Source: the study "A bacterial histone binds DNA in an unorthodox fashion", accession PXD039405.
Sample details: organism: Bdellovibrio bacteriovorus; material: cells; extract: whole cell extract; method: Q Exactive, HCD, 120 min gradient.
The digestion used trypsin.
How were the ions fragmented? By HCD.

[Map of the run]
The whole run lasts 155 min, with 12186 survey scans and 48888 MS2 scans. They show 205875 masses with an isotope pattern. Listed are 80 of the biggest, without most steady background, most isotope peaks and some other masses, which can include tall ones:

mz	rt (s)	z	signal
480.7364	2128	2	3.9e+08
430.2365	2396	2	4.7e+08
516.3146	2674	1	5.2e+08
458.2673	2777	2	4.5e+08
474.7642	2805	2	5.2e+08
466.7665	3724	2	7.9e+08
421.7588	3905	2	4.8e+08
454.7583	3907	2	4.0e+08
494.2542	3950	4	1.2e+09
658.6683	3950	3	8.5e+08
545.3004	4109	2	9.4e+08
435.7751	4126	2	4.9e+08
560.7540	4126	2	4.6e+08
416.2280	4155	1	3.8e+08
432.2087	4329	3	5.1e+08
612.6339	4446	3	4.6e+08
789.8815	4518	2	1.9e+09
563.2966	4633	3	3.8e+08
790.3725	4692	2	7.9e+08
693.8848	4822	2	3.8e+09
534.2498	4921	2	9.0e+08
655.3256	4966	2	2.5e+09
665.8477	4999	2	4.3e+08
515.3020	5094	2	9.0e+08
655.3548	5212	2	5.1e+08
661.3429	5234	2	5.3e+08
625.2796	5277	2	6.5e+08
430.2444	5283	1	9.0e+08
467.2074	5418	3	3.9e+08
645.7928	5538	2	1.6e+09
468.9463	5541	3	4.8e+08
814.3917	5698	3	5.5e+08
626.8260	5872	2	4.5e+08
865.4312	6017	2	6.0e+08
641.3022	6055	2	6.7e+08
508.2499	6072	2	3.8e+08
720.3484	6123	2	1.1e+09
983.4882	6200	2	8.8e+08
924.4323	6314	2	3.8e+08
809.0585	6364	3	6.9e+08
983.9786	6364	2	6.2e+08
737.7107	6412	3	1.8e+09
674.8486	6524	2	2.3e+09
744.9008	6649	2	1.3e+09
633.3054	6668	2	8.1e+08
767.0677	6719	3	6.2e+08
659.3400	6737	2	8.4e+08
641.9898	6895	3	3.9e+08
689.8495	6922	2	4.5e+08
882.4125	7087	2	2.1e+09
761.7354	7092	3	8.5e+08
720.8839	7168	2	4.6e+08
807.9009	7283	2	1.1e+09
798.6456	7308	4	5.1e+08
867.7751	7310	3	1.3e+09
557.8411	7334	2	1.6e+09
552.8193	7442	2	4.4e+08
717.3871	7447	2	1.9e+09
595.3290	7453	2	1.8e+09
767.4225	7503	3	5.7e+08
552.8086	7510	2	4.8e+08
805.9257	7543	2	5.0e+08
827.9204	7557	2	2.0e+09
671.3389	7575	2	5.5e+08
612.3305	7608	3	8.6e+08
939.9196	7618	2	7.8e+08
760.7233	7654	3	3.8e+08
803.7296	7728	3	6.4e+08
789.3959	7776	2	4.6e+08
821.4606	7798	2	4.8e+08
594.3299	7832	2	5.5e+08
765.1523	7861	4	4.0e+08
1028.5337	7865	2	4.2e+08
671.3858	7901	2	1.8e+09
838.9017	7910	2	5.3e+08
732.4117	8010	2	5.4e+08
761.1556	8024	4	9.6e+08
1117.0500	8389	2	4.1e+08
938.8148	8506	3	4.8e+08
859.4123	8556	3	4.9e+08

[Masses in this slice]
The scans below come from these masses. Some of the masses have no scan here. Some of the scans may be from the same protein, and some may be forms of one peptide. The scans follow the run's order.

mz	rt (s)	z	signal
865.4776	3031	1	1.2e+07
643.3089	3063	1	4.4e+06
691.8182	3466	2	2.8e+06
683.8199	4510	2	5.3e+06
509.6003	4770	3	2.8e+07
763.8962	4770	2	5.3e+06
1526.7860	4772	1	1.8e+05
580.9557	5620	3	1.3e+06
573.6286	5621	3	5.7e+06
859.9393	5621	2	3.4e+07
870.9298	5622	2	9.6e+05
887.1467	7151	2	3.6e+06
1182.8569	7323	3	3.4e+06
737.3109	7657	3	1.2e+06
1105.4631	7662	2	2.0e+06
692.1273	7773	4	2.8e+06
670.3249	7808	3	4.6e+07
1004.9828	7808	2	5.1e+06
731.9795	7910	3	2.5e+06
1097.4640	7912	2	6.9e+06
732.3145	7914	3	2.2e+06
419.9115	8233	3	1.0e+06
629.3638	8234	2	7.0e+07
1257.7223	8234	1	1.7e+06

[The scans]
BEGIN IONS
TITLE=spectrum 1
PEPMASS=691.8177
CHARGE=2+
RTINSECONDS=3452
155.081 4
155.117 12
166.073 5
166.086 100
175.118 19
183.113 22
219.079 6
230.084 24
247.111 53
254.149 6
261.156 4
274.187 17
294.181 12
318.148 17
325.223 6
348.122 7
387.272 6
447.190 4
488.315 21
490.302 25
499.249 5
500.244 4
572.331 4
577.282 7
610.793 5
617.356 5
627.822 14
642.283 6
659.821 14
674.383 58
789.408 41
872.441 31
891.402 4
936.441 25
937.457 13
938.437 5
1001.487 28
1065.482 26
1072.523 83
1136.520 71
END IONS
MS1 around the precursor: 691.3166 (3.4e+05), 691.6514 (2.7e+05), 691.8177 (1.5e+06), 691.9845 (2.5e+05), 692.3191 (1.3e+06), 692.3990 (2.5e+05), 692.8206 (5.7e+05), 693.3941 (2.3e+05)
Best hit: VM[Oxidation]AEM[Oxidation]DGETIVR
Match probability: 0.99
Protein: NADH-quinone oxidoreductase subunit C/D (nuoC, Q6MIR5)
Peaks accounted for:
y1	175.118
y2	274.187
y3	387.272
y4	488.315
y5	617.356
y6	674.383
y7	789.408
y8	936.441
y9	1065.482
y10	1136.520
y11^2	642.283
b2	247.111
b3	318.148
b4	447.190
y8-64	872.441
y9-64	1001.487
y10-64	1072.523
b2-64	183.113
b3-64	254.149
parent-64^2	659.821
internal-M[Oxidation]A	219.079
internal-M[Oxidation]AE	348.122

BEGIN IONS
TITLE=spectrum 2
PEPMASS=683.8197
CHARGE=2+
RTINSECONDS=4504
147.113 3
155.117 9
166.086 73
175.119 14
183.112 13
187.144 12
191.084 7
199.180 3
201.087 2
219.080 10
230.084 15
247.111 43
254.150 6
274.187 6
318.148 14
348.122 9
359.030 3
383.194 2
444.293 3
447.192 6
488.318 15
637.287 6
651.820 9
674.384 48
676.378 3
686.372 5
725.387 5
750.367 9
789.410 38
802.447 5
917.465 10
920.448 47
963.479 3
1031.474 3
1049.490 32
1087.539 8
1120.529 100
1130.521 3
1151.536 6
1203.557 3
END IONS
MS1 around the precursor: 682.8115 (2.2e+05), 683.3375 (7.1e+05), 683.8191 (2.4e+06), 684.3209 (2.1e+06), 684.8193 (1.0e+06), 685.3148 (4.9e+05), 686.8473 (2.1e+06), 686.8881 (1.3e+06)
Compared with scan 1, this peptide measures about 16.00 Da lighter. The peaks in common include scan 1's b2, b3, b4, y1, y2, y4, y6 and y7. Shifted by that mass: scan 1's y8 to 920.448, y9 to 1049.490, y10 to 1120.529.
Best hit: VM[Oxidation]AEMDGETIVR
Match probability: 0.99
Protein: NADH-quinone oxidoreductase subunit C/D (nuoC, Q6MIR5)
Peaks accounted for:
y1	175.119
y2	274.187
y4	488.318
y6	674.384
y7	789.410
y8	920.448
y9	1049.490
y10	1120.529
b2	247.111
b3	318.148
b4	447.192
y9-18	1031.474
b2-64	183.112
b3-64	254.150
b4-64	383.194
parent-64^2	651.820
internal-M[Oxidation]A-28	191.084
internal-AE	201.087
internal-M[Oxidation]A	219.080
internal-M[Oxidation]AE	348.122

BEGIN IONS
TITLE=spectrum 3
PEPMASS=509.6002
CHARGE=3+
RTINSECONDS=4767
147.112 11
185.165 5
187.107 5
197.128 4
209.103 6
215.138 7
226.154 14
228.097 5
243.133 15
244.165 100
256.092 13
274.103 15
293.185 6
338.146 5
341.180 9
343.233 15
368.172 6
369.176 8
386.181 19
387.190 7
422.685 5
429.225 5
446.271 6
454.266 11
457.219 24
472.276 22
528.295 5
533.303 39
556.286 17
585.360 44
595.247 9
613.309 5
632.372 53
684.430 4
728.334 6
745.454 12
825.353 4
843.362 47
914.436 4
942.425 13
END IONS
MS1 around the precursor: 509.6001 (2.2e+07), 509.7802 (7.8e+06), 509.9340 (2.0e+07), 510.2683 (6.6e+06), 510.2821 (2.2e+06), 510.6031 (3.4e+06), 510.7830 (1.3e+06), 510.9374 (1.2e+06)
Best hit: FTHAVGDDVIEVPK
Match probability: 0.99
Protein: NADH-quinone oxidoreductase subunit C/D (nuoC, Q6MIR5)
Peaks accounted for:
y1	147.112
y2	244.165
y3	343.233
y4	472.276
y5	585.360
y5^2	293.185
y6	684.430
b3	386.181
b4	457.219
b5	556.286
b6	613.309
b7	728.334
b8	843.362
b9	942.425
y2-18	226.154
y4-18	454.266
b3-18	368.172
b8-18	825.353
a4	429.225
a5	528.295
a9	914.436
internal-VP	197.128
internal-HA	209.103
internal-IE-28	215.138
internal-IE	243.133

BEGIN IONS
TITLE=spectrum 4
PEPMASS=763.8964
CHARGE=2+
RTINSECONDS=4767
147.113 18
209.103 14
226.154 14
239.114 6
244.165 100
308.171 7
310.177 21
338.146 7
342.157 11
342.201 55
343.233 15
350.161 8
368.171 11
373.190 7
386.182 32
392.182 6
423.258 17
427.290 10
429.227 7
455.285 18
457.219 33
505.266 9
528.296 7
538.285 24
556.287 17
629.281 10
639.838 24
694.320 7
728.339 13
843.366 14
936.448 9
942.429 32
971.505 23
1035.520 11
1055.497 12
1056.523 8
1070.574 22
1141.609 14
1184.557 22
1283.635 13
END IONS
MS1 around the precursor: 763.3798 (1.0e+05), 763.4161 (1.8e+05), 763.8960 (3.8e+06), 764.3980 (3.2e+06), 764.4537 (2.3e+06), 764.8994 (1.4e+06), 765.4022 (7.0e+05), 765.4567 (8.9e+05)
Same neutral mass as scan 3, in a different charge state and at about the same time. The peaks in common include that scan's b4, b5, b7, b8, b9, y1, y2 and y3.
Best hit: FTHAVGDDVIEVPK
Match probability: 0.99
Protein: NADH-quinone oxidoreductase subunit C/D (nuoC, Q6MIR5)
Peaks accounted for:
y1	147.113
y2	244.165
y3	343.233
y9	971.505
y10	1070.574
y11	1141.609
y12^2	639.838
b3	386.182
b4	457.219
b5	556.287
b7	728.339
b8	843.366
b9	942.429
b11	1184.557
b12	1283.635
y2-18	226.154
b3-18	368.171
a4	429.227
a5	528.296
internal-HA	209.103
internal-TH	239.114
internal-HAV	308.171
internal-VIE	342.201

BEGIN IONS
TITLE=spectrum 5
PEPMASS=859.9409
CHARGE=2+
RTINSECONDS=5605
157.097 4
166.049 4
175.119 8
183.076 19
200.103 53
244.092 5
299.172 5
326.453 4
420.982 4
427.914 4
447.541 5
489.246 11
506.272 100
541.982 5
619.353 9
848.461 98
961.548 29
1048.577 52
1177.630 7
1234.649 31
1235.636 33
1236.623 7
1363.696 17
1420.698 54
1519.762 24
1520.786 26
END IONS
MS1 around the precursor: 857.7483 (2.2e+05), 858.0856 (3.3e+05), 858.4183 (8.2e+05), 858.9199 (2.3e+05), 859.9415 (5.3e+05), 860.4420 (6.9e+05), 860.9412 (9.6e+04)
Best hit: AQVGEGESIGTAIPAYR
Match probability: 0.99
Protein: NADH-quinone oxidoreductase subunit C/D (nuoC, Q6MIR5)
Peaks accounted for:
y1	175.119
y4	506.272
y5	619.353
y8	848.461
y9	961.548
y10	1048.577
y11	1177.630
y12	1234.649
y13	1363.696
y14	1420.698
y15	1519.762
b2	200.103
b3	299.172
y4-17	489.246
b2-17	183.076
internal-VG	157.097
internal-GEG	244.092

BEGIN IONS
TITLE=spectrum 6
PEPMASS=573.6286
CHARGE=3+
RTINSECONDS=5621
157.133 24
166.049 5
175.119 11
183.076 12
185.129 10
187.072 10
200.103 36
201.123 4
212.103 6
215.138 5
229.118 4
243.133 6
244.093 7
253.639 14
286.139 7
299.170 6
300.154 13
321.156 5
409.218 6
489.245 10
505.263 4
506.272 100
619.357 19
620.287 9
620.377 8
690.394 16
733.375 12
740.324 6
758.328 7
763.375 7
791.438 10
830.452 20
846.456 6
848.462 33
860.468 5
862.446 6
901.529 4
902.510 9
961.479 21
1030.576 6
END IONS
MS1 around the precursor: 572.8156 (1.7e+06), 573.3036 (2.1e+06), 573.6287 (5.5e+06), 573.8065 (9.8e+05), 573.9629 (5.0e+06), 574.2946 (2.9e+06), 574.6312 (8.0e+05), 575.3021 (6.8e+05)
Same neutral mass as scan 5, at another charge and at about the same time. The peaks in common include scan 5's b2, b3, y1, y4, y5 and y8.
Best hit: AQVGEGESIGTAIPAYR
Match probability: 0.99
Protein: NADH-quinone oxidoreductase subunit C/D (nuoC, Q6MIR5)
Peaks accounted for:
y1	175.119
y3	409.218
y4	506.272
y4^2	253.639
y5	619.357
y6	690.394
y7	791.438
y8	848.462
b2	200.103
b3	299.170
b8	758.328
y2-17	321.156
y4-17	489.245
y8-18	830.452
b2-17	183.076
b8-18	740.324
internal-AI-28	157.133
internal-AI	185.129
internal-GE	187.072
internal-SI	201.123
internal-GEG	244.093
internal-VGE	286.139

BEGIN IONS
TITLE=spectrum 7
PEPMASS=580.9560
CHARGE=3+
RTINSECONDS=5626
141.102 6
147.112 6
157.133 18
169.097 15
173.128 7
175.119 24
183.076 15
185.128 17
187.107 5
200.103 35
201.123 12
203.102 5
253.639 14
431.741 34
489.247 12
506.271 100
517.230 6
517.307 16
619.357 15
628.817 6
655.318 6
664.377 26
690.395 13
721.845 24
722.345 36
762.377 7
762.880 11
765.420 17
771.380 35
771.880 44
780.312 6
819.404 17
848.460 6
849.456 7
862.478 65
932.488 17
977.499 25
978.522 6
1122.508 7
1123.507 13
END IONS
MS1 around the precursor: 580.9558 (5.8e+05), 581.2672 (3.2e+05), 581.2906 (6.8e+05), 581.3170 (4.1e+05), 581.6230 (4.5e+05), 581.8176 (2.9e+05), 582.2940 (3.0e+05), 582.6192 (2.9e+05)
Against scan 5, this peptide measures about 21.98 Da heavier. The peaks in common include scan 5's b2, y1, y4, y5 and y8.
Best hit: AQVGEGESIGTAIPAYR, carrying a sodium ion in place of a proton (+21.982 Da) at an undetermined site
Match probability: 0.90
Protein: NADH-quinone oxidoreductase subunit C/D (nuoC, Q6MIR5)
Peaks accounted for:
y1	175.119
y4	506.271
y4^2	253.639
y5	619.357
y6	690.395
y8	848.460
y12^2	628.817
y14^2	721.845
y15^2	771.380
b2	200.103
b8	780.312
b12	1122.508
y4-17	489.247
y15-18^2	762.377
b2-17	183.076
internal-PA-28	141.102
internal-AI-28	157.133
internal-PA	169.097
internal-SI-28	173.128
internal-AI	185.128
internal-SI	201.123
y14^2 M+1	722.345
y15-18^2 M+1	762.880
y15^2 M+1	771.880

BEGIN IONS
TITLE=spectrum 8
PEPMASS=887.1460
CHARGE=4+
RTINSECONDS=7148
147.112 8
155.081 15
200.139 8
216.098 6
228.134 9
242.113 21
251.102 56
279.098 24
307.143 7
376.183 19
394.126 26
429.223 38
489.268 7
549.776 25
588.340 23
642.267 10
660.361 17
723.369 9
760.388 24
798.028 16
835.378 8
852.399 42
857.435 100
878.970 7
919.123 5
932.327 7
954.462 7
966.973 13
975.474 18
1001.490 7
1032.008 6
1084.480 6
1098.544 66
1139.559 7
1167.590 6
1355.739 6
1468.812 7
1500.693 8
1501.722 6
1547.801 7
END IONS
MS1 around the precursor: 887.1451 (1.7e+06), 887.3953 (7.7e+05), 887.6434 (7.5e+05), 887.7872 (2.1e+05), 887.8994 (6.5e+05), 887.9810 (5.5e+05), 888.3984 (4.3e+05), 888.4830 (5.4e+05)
Best hit: DYDANNQQAC[Carbamidomethyl]TNSLPIHFNNEPGSPGDVLNDK as its M+1 isotope
Match probability: 0.45
Competing matches: DYDANN[Deamidated]QQAC[Carbamidomethyl]TNSLPIHFNNEPGSPGDVLNDK, 0.15; DYDAN[Deamidated]NQQAC[Carbamidomethyl]TNSLPIHFNNEPGSPGDVLNDK, 0.10; DYDANNQQAC[Carbamidomethyl]TN[Deamidated]SLPIHFNNEPGSPGDVLNDK, 0.10; anything else, 0.20
Deamidation and a 13C precursor both add about 1 Da.
Protein: NADH-quinone oxidoreductase subunit C/D (nuoC, Q6MIR5), if the peptide is right
Peaks accounted for (best match):
y1	147.112
y3	376.183
y4	489.268
y5	588.340
y7	760.388
y8	857.435
y8^2	429.223
y10	1001.490
y11	1098.544
y11^2	549.776
y18^2	975.474
y19^2	1032.008
b2	279.098
b3	394.126
a2	251.102
internal-PG	155.081
internal-LN-28	200.139
internal-TN	216.098
internal-LN	228.134
internal-PGS	242.113

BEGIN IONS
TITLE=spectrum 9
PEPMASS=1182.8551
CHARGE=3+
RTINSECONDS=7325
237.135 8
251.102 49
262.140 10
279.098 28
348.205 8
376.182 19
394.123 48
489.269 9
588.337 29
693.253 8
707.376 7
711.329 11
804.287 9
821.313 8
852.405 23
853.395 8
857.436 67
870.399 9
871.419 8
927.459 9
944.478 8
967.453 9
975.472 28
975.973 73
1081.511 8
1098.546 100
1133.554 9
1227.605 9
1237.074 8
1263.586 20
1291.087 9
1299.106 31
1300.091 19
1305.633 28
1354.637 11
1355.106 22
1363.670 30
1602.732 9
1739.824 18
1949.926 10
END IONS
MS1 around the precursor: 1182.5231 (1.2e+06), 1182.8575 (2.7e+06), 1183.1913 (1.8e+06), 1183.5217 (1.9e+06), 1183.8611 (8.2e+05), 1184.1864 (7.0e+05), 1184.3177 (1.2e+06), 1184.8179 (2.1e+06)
Best hit: DYDANNQQAC[Carbamidomethyl]TN[Deamidated]SLPIHFNNEPGSPGDVLNDK as its M+1 isotope
Match probability: 0.90
Protein: NADH-quinone oxidoreductase subunit C/D (nuoC, Q6MIR5)
Peaks accounted for:
y2	262.140
y3	376.182
y4	489.269
y5	588.337
y8	857.436
y9	944.478
y11	1098.546
y12	1227.605
y15	1602.732
y16	1739.824
y16^2	870.399
y18	1949.926
y18^2	975.472
y23^2	1263.586
y24^2	1299.106
b2	279.098
b3	394.123
b6	693.253
b7	821.313
y9-17	927.459
y11-17	1081.511
y25-17^2	1354.637
b7-17	804.287
a2	251.102
internal-PIH	348.205
y18^2 M+1	975.973

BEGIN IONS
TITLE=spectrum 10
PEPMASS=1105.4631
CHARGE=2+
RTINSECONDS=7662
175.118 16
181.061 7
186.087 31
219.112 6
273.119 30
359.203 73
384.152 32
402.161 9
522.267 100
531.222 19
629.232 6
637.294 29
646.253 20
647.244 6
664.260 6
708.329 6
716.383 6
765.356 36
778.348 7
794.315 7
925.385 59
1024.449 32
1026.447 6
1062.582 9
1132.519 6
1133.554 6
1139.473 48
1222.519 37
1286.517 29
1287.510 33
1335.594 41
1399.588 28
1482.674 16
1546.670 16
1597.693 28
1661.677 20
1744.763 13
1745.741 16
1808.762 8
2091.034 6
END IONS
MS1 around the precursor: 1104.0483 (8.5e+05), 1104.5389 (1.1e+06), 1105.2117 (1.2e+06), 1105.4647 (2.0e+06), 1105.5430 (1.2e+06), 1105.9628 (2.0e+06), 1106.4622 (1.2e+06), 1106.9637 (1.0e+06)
Best hit: ESGQFDFLM[Oxidation]DVC[Carbamidomethyl]GADYPSR
Match probability: 0.99
Protein: NADH-quinone oxidoreductase subunit C/D (nuoC, Q6MIR5)
Peaks accounted for:
y1	175.118
y3	359.203
y4	522.267
y5	637.294
y6	708.329
y7	765.356
y8	925.385
y9	1024.449
y10	1139.473
y11	1286.517
y12	1399.588
y13	1546.670
y14	1661.677
y15	1808.762
b4	402.161
b6	664.260
y11-64	1222.519
y12-64	1335.594
y13-64	1482.674
y14-64	1597.693
y15-64	1744.763
b4-18	384.152
b5-18	531.222
b6-18	646.253
internal-GQ	186.087
internal-SGQ	273.119
y11 M+1	1287.510

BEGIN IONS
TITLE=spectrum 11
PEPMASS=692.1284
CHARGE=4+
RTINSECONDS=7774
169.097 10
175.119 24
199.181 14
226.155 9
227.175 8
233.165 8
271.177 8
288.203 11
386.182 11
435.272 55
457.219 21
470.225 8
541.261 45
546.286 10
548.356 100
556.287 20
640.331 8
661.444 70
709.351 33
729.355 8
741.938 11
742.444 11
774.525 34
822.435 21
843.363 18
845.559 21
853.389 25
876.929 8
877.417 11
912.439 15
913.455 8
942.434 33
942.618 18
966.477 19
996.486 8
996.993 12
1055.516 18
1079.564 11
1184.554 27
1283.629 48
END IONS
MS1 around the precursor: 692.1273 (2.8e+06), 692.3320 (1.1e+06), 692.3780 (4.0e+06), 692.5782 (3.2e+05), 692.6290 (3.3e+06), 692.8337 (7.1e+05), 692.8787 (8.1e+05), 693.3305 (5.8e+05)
Compared with scan 3, the neutral mass is about 1238.71 Da heavier. The peaks in common include scan 3's b3, b4, b5, b8 and b9.
Best hit: FTHAVGDDVIEVPKEDAPALLLFLR
Match probability: 0.99
Protein: NADH-quinone oxidoreductase subunit C/D (nuoC, Q6MIR5)
Peaks accounted for:
y1	175.119
y2	288.203
y3	435.272
y4	548.356
y5	661.444
y6	774.525
y7	845.559
y8	942.618
y13^2	741.938
b3	386.182
b4	457.219
b5	556.287
b8	843.363
b9	942.434
b10	1055.516
b11	1184.554
b12	1283.629
b16^2	876.929
b17^2	912.439
b19^2	996.486
y2-17	271.177
internal-AP	169.097
internal-LL-28	199.181
internal-PK	226.155
internal-LL	227.175
internal-PKED	470.225
internal-PKEDA	541.261
y13^2 M+1	742.444
b19^2 M+1	996.993

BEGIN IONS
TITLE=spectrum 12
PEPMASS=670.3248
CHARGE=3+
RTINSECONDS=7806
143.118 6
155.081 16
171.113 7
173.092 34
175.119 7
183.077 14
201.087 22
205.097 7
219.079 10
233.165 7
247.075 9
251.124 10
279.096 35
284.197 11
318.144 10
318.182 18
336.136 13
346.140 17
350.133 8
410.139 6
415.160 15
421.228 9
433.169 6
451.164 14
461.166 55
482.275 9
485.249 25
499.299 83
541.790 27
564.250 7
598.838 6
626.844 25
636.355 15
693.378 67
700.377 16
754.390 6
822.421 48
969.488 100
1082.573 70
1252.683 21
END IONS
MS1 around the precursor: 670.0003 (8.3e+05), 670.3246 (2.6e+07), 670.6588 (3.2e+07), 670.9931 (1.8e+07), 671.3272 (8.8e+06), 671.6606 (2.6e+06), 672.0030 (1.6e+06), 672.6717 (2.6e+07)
Best hit: EAYDMFGIIFEGHPNLR
Match probability: 0.99
Protein: NADH-quinone oxidoreductase subunit C/D (nuoC, Q6MIR5)
Peaks accounted for:
y1	175.119
y4	499.299
y5	636.355
y6	693.378
y7	822.421
y8	969.488
y8^2	485.249
y9	1082.573
y9^2	541.790
y11	1252.683
y11^2	626.844
y12^2	700.377
b2	201.087
y4-17	482.275
b2-18	183.077
b3-18	346.140
b4-18	461.166
a2	173.092
internal-GI-28	143.118
internal-GI	171.113
internal-FG	205.097
internal-DM-28	219.079
internal-DM	247.075
internal-YD	279.096
internal-GII	284.197
internal-FGI	318.182
internal-MFG	336.136
internal-AYD	350.133
internal-YDM	410.139
internal-DMFG	451.164

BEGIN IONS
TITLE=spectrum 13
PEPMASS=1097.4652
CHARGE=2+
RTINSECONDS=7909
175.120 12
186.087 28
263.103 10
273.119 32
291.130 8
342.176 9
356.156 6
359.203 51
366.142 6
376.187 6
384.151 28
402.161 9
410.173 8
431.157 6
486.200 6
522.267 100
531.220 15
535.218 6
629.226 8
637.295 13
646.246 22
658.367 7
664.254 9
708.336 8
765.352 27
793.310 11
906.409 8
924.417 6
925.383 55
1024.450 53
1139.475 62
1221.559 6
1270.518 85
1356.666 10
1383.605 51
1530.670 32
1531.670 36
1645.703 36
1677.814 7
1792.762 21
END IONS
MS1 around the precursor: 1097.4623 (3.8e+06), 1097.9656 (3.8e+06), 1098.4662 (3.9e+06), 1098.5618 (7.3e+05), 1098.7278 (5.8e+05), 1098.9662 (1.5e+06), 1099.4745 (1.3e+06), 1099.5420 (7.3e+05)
Compared with scan 10, this peptide measures about 16.00 Da lighter. Shared peaks include scan 10's y3, y4, y5, y6, y7, y8, y9 and y10. Shifted by that mass: that scan's y11 to 1270.518, y12 to 1383.605, y13 to 1530.670, y14 to 1645.703, y15 to 1792.762.
Best hit: ESGQFDFLMDVC[Carbamidomethyl]GADYPSR
Match probability: 0.99
Protein: NADH-quinone oxidoreductase subunit C/D (nuoC, Q6MIR5)
Peaks accounted for:
y1	175.120
y3	359.203
y4	522.267
y5	637.295
y6	708.336
y7	765.352
y8	925.383
y9	1024.450
y10	1139.475
y11	1270.518
y12	1383.605
y13	1530.670
y14	1645.703
y15	1792.762
b4	402.161
b6	664.254
b8	924.417
y3-17	342.176
b4-18	384.151
b5-18	531.220
b6-18	646.246
b7-18	793.310
b8-18	906.409
internal-GQ	186.087
internal-FD	263.103
internal-SGQ	273.119
internal-DFL	376.187
internal-FDF	410.173
y13 M+1	1531.670

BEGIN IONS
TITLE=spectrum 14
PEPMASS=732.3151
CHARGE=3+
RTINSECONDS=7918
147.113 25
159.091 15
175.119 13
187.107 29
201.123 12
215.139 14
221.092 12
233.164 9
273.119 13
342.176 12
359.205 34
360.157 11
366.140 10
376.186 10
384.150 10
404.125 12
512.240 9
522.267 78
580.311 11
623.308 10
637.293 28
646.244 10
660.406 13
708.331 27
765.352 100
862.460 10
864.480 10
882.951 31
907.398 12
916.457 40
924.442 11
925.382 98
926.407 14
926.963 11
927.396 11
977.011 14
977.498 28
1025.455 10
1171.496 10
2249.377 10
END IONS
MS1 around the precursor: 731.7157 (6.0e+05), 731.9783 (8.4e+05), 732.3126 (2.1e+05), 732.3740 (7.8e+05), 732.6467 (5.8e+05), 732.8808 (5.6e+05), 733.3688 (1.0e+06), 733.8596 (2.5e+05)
Best hit: ESGQFDFLMDVC[Carbamidomethyl]GADYPSR as its M+1 isotope
Match probability: 0.90
Protein: NADH-quinone oxidoreductase subunit C/D (nuoC, Q6MIR5)
Peaks accounted for:
y1	175.119
y3	359.205
y4	522.267
y5	637.293
y6	708.331
y7	765.352
y8	925.382
y3-17	342.176
b4-18	384.150
b6-18	646.244
internal-SGQ	273.119
internal-LMD	360.157
internal-DFL	376.186
internal-C[Carbamidomethyl]GAD	404.125

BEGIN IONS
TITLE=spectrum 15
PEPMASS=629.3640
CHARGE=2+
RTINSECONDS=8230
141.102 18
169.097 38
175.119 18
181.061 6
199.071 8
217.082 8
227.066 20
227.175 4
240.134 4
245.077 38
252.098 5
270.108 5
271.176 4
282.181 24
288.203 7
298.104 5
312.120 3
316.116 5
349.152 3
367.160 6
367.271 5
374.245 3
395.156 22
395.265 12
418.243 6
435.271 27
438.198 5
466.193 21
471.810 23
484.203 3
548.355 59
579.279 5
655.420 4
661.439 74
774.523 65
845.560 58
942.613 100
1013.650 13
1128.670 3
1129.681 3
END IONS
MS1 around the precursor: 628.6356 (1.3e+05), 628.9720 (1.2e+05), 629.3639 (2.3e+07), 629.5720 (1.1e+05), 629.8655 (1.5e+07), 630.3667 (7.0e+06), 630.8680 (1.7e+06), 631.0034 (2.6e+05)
Relative to scan 11, the neutral mass is about 1507.77 Da lighter. Recurring here: scan 11's y1, y2, y3, y4, y5, y6, y7 and y8.
Best hit: EDAPALLLFLR
Match probability: 0.99
Protein: NADH-quinone oxidoreductase subunit C/D (nuoC, Q6MIR5)
Peaks accounted for:
y1	175.119
y2	288.203
y3	435.271
y4	548.355
y5	661.439
y6	774.523
y7	845.560
y8	942.613
y8^2	471.810
y9	1013.650
y10	1128.670
b2	245.077
b3	316.116
b5	484.203
y2-17	271.176
y3-17	418.243
b2-18	227.066
b3-18	298.104
b4-18	395.156
b5-18	466.193
b6-18	579.279
a2	217.082
internal-AP-28	141.102
internal-AP	169.097
internal-LL	227.175
internal-APA	240.134
internal-PAL	282.181
internal-LLF	374.245
internal-PALL	395.265
internal-PALLLF	655.420
y10 M+1	1129.681

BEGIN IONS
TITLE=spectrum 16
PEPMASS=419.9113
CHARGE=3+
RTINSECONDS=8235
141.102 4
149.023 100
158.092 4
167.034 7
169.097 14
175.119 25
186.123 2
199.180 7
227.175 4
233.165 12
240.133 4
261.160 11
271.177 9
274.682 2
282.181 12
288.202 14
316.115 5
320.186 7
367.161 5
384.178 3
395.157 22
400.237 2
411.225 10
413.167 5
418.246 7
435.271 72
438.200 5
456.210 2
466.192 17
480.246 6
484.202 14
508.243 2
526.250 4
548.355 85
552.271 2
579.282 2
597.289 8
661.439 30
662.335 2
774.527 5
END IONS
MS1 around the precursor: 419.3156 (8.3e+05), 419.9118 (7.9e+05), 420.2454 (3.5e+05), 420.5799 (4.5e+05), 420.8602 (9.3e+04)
The same neutral mass as scan 15, at another charge and at about the same time. Recurring here: that scan's b3, b5, y1, y2, y3, y4, y5 and y6.
Best hit: EDAPALLLFLR
Match probability: 0.99
Protein: NADH-quinone oxidoreductase subunit C/D (nuoC, Q6MIR5)
Peaks accounted for:
y1	175.119
y2	288.202
y3	435.271
y4	548.355
y4^2	274.682
y5	661.439
y6	774.527
b3	316.115
b4	413.167
b5	484.202
b6	597.289
y1-17	158.092
y2-17	271.177
y3-17	418.246
b4-18	395.157
b5-18	466.192
b6-18	579.282
a5	456.210
internal-AP-28	141.102
internal-AP	169.097
internal-LL-28	199.180
internal-LL	227.175
internal-LF-28	233.165
internal-APA	240.133
internal-LF	261.160
internal-PAL	282.181

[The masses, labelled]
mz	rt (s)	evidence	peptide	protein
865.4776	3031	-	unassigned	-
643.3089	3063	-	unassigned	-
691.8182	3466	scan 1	VM[Oxidation]AEM[Oxidation]DGETIVR	nuoC
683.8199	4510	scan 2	VM[Oxidation]AEMDGETIVR	nuoC
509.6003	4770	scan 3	FTHAVGDDVIEVPK	nuoC
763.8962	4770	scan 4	FTHAVGDDVIEVPK	nuoC
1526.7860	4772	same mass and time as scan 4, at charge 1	FTHAVGDDVIEVPK	nuoC
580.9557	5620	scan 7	AQVGEGESIGTAIPAYR and a sodium ion in place of a proton (+21.982 Da), position not fixed by the fragments	nuoC
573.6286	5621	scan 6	AQVGEGESIGTAIPAYR	nuoC
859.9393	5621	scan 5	AQVGEGESIGTAIPAYR	nuoC
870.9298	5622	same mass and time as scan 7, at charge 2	AQVGEGESIGTAIPAYR with a sodium ion in place of a proton (+21.982 Da) (unlocalised)	nuoC
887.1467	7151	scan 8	DYDANNQQAC[Carbamidomethyl]TNSLPIHFNNEPGSPGDVLNDK as its M+1 isotope (only a guess)	nuoC, if the peptide is right
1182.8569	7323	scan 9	DYDANNQQAC[Carbamidomethyl]TN[Deamidated]SLPIHFNNEPGSPGDVLNDK as its M+1 isotope	nuoC
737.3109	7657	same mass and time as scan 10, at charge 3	ESGQFDFLM[Oxidation]DVC[Carbamidomethyl]GADYPSR	nuoC
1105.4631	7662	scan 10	ESGQFDFLM[Oxidation]DVC[Carbamidomethyl]GADYPSR	nuoC
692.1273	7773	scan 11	FTHAVGDDVIEVPKEDAPALLLFLR	nuoC
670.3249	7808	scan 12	EAYDMFGIIFEGHPNLR	nuoC
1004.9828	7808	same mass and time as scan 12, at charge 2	EAYDMFGIIFEGHPNLR	nuoC
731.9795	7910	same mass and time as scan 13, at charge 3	ESGQFDFLMDVC[Carbamidomethyl]GADYPSR	nuoC
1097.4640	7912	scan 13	ESGQFDFLMDVC[Carbamidomethyl]GADYPSR	nuoC
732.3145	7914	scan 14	ESGQFDFLMDVC[Carbamidomethyl]GADYPSR as its M+1 isotope	nuoC
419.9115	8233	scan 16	EDAPALLLFLR	nuoC
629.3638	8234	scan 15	EDAPALLLFLR	nuoC
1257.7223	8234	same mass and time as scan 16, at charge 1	EDAPALLLFLR	nuoC

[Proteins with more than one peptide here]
- Scans 1, 2, 3, 4, 5, 6, 7, 9, 10, 11, 12, 13, 14, 15 and 16: 8 peptides of NADH-quinone oxidoreductase subunit C/D (nuoC, Q6MIR5). These scans cover residues 22-65, 88-104, 112-128, 144-175 and 194-205 of its 560 residues. Scan 8 may belong here too.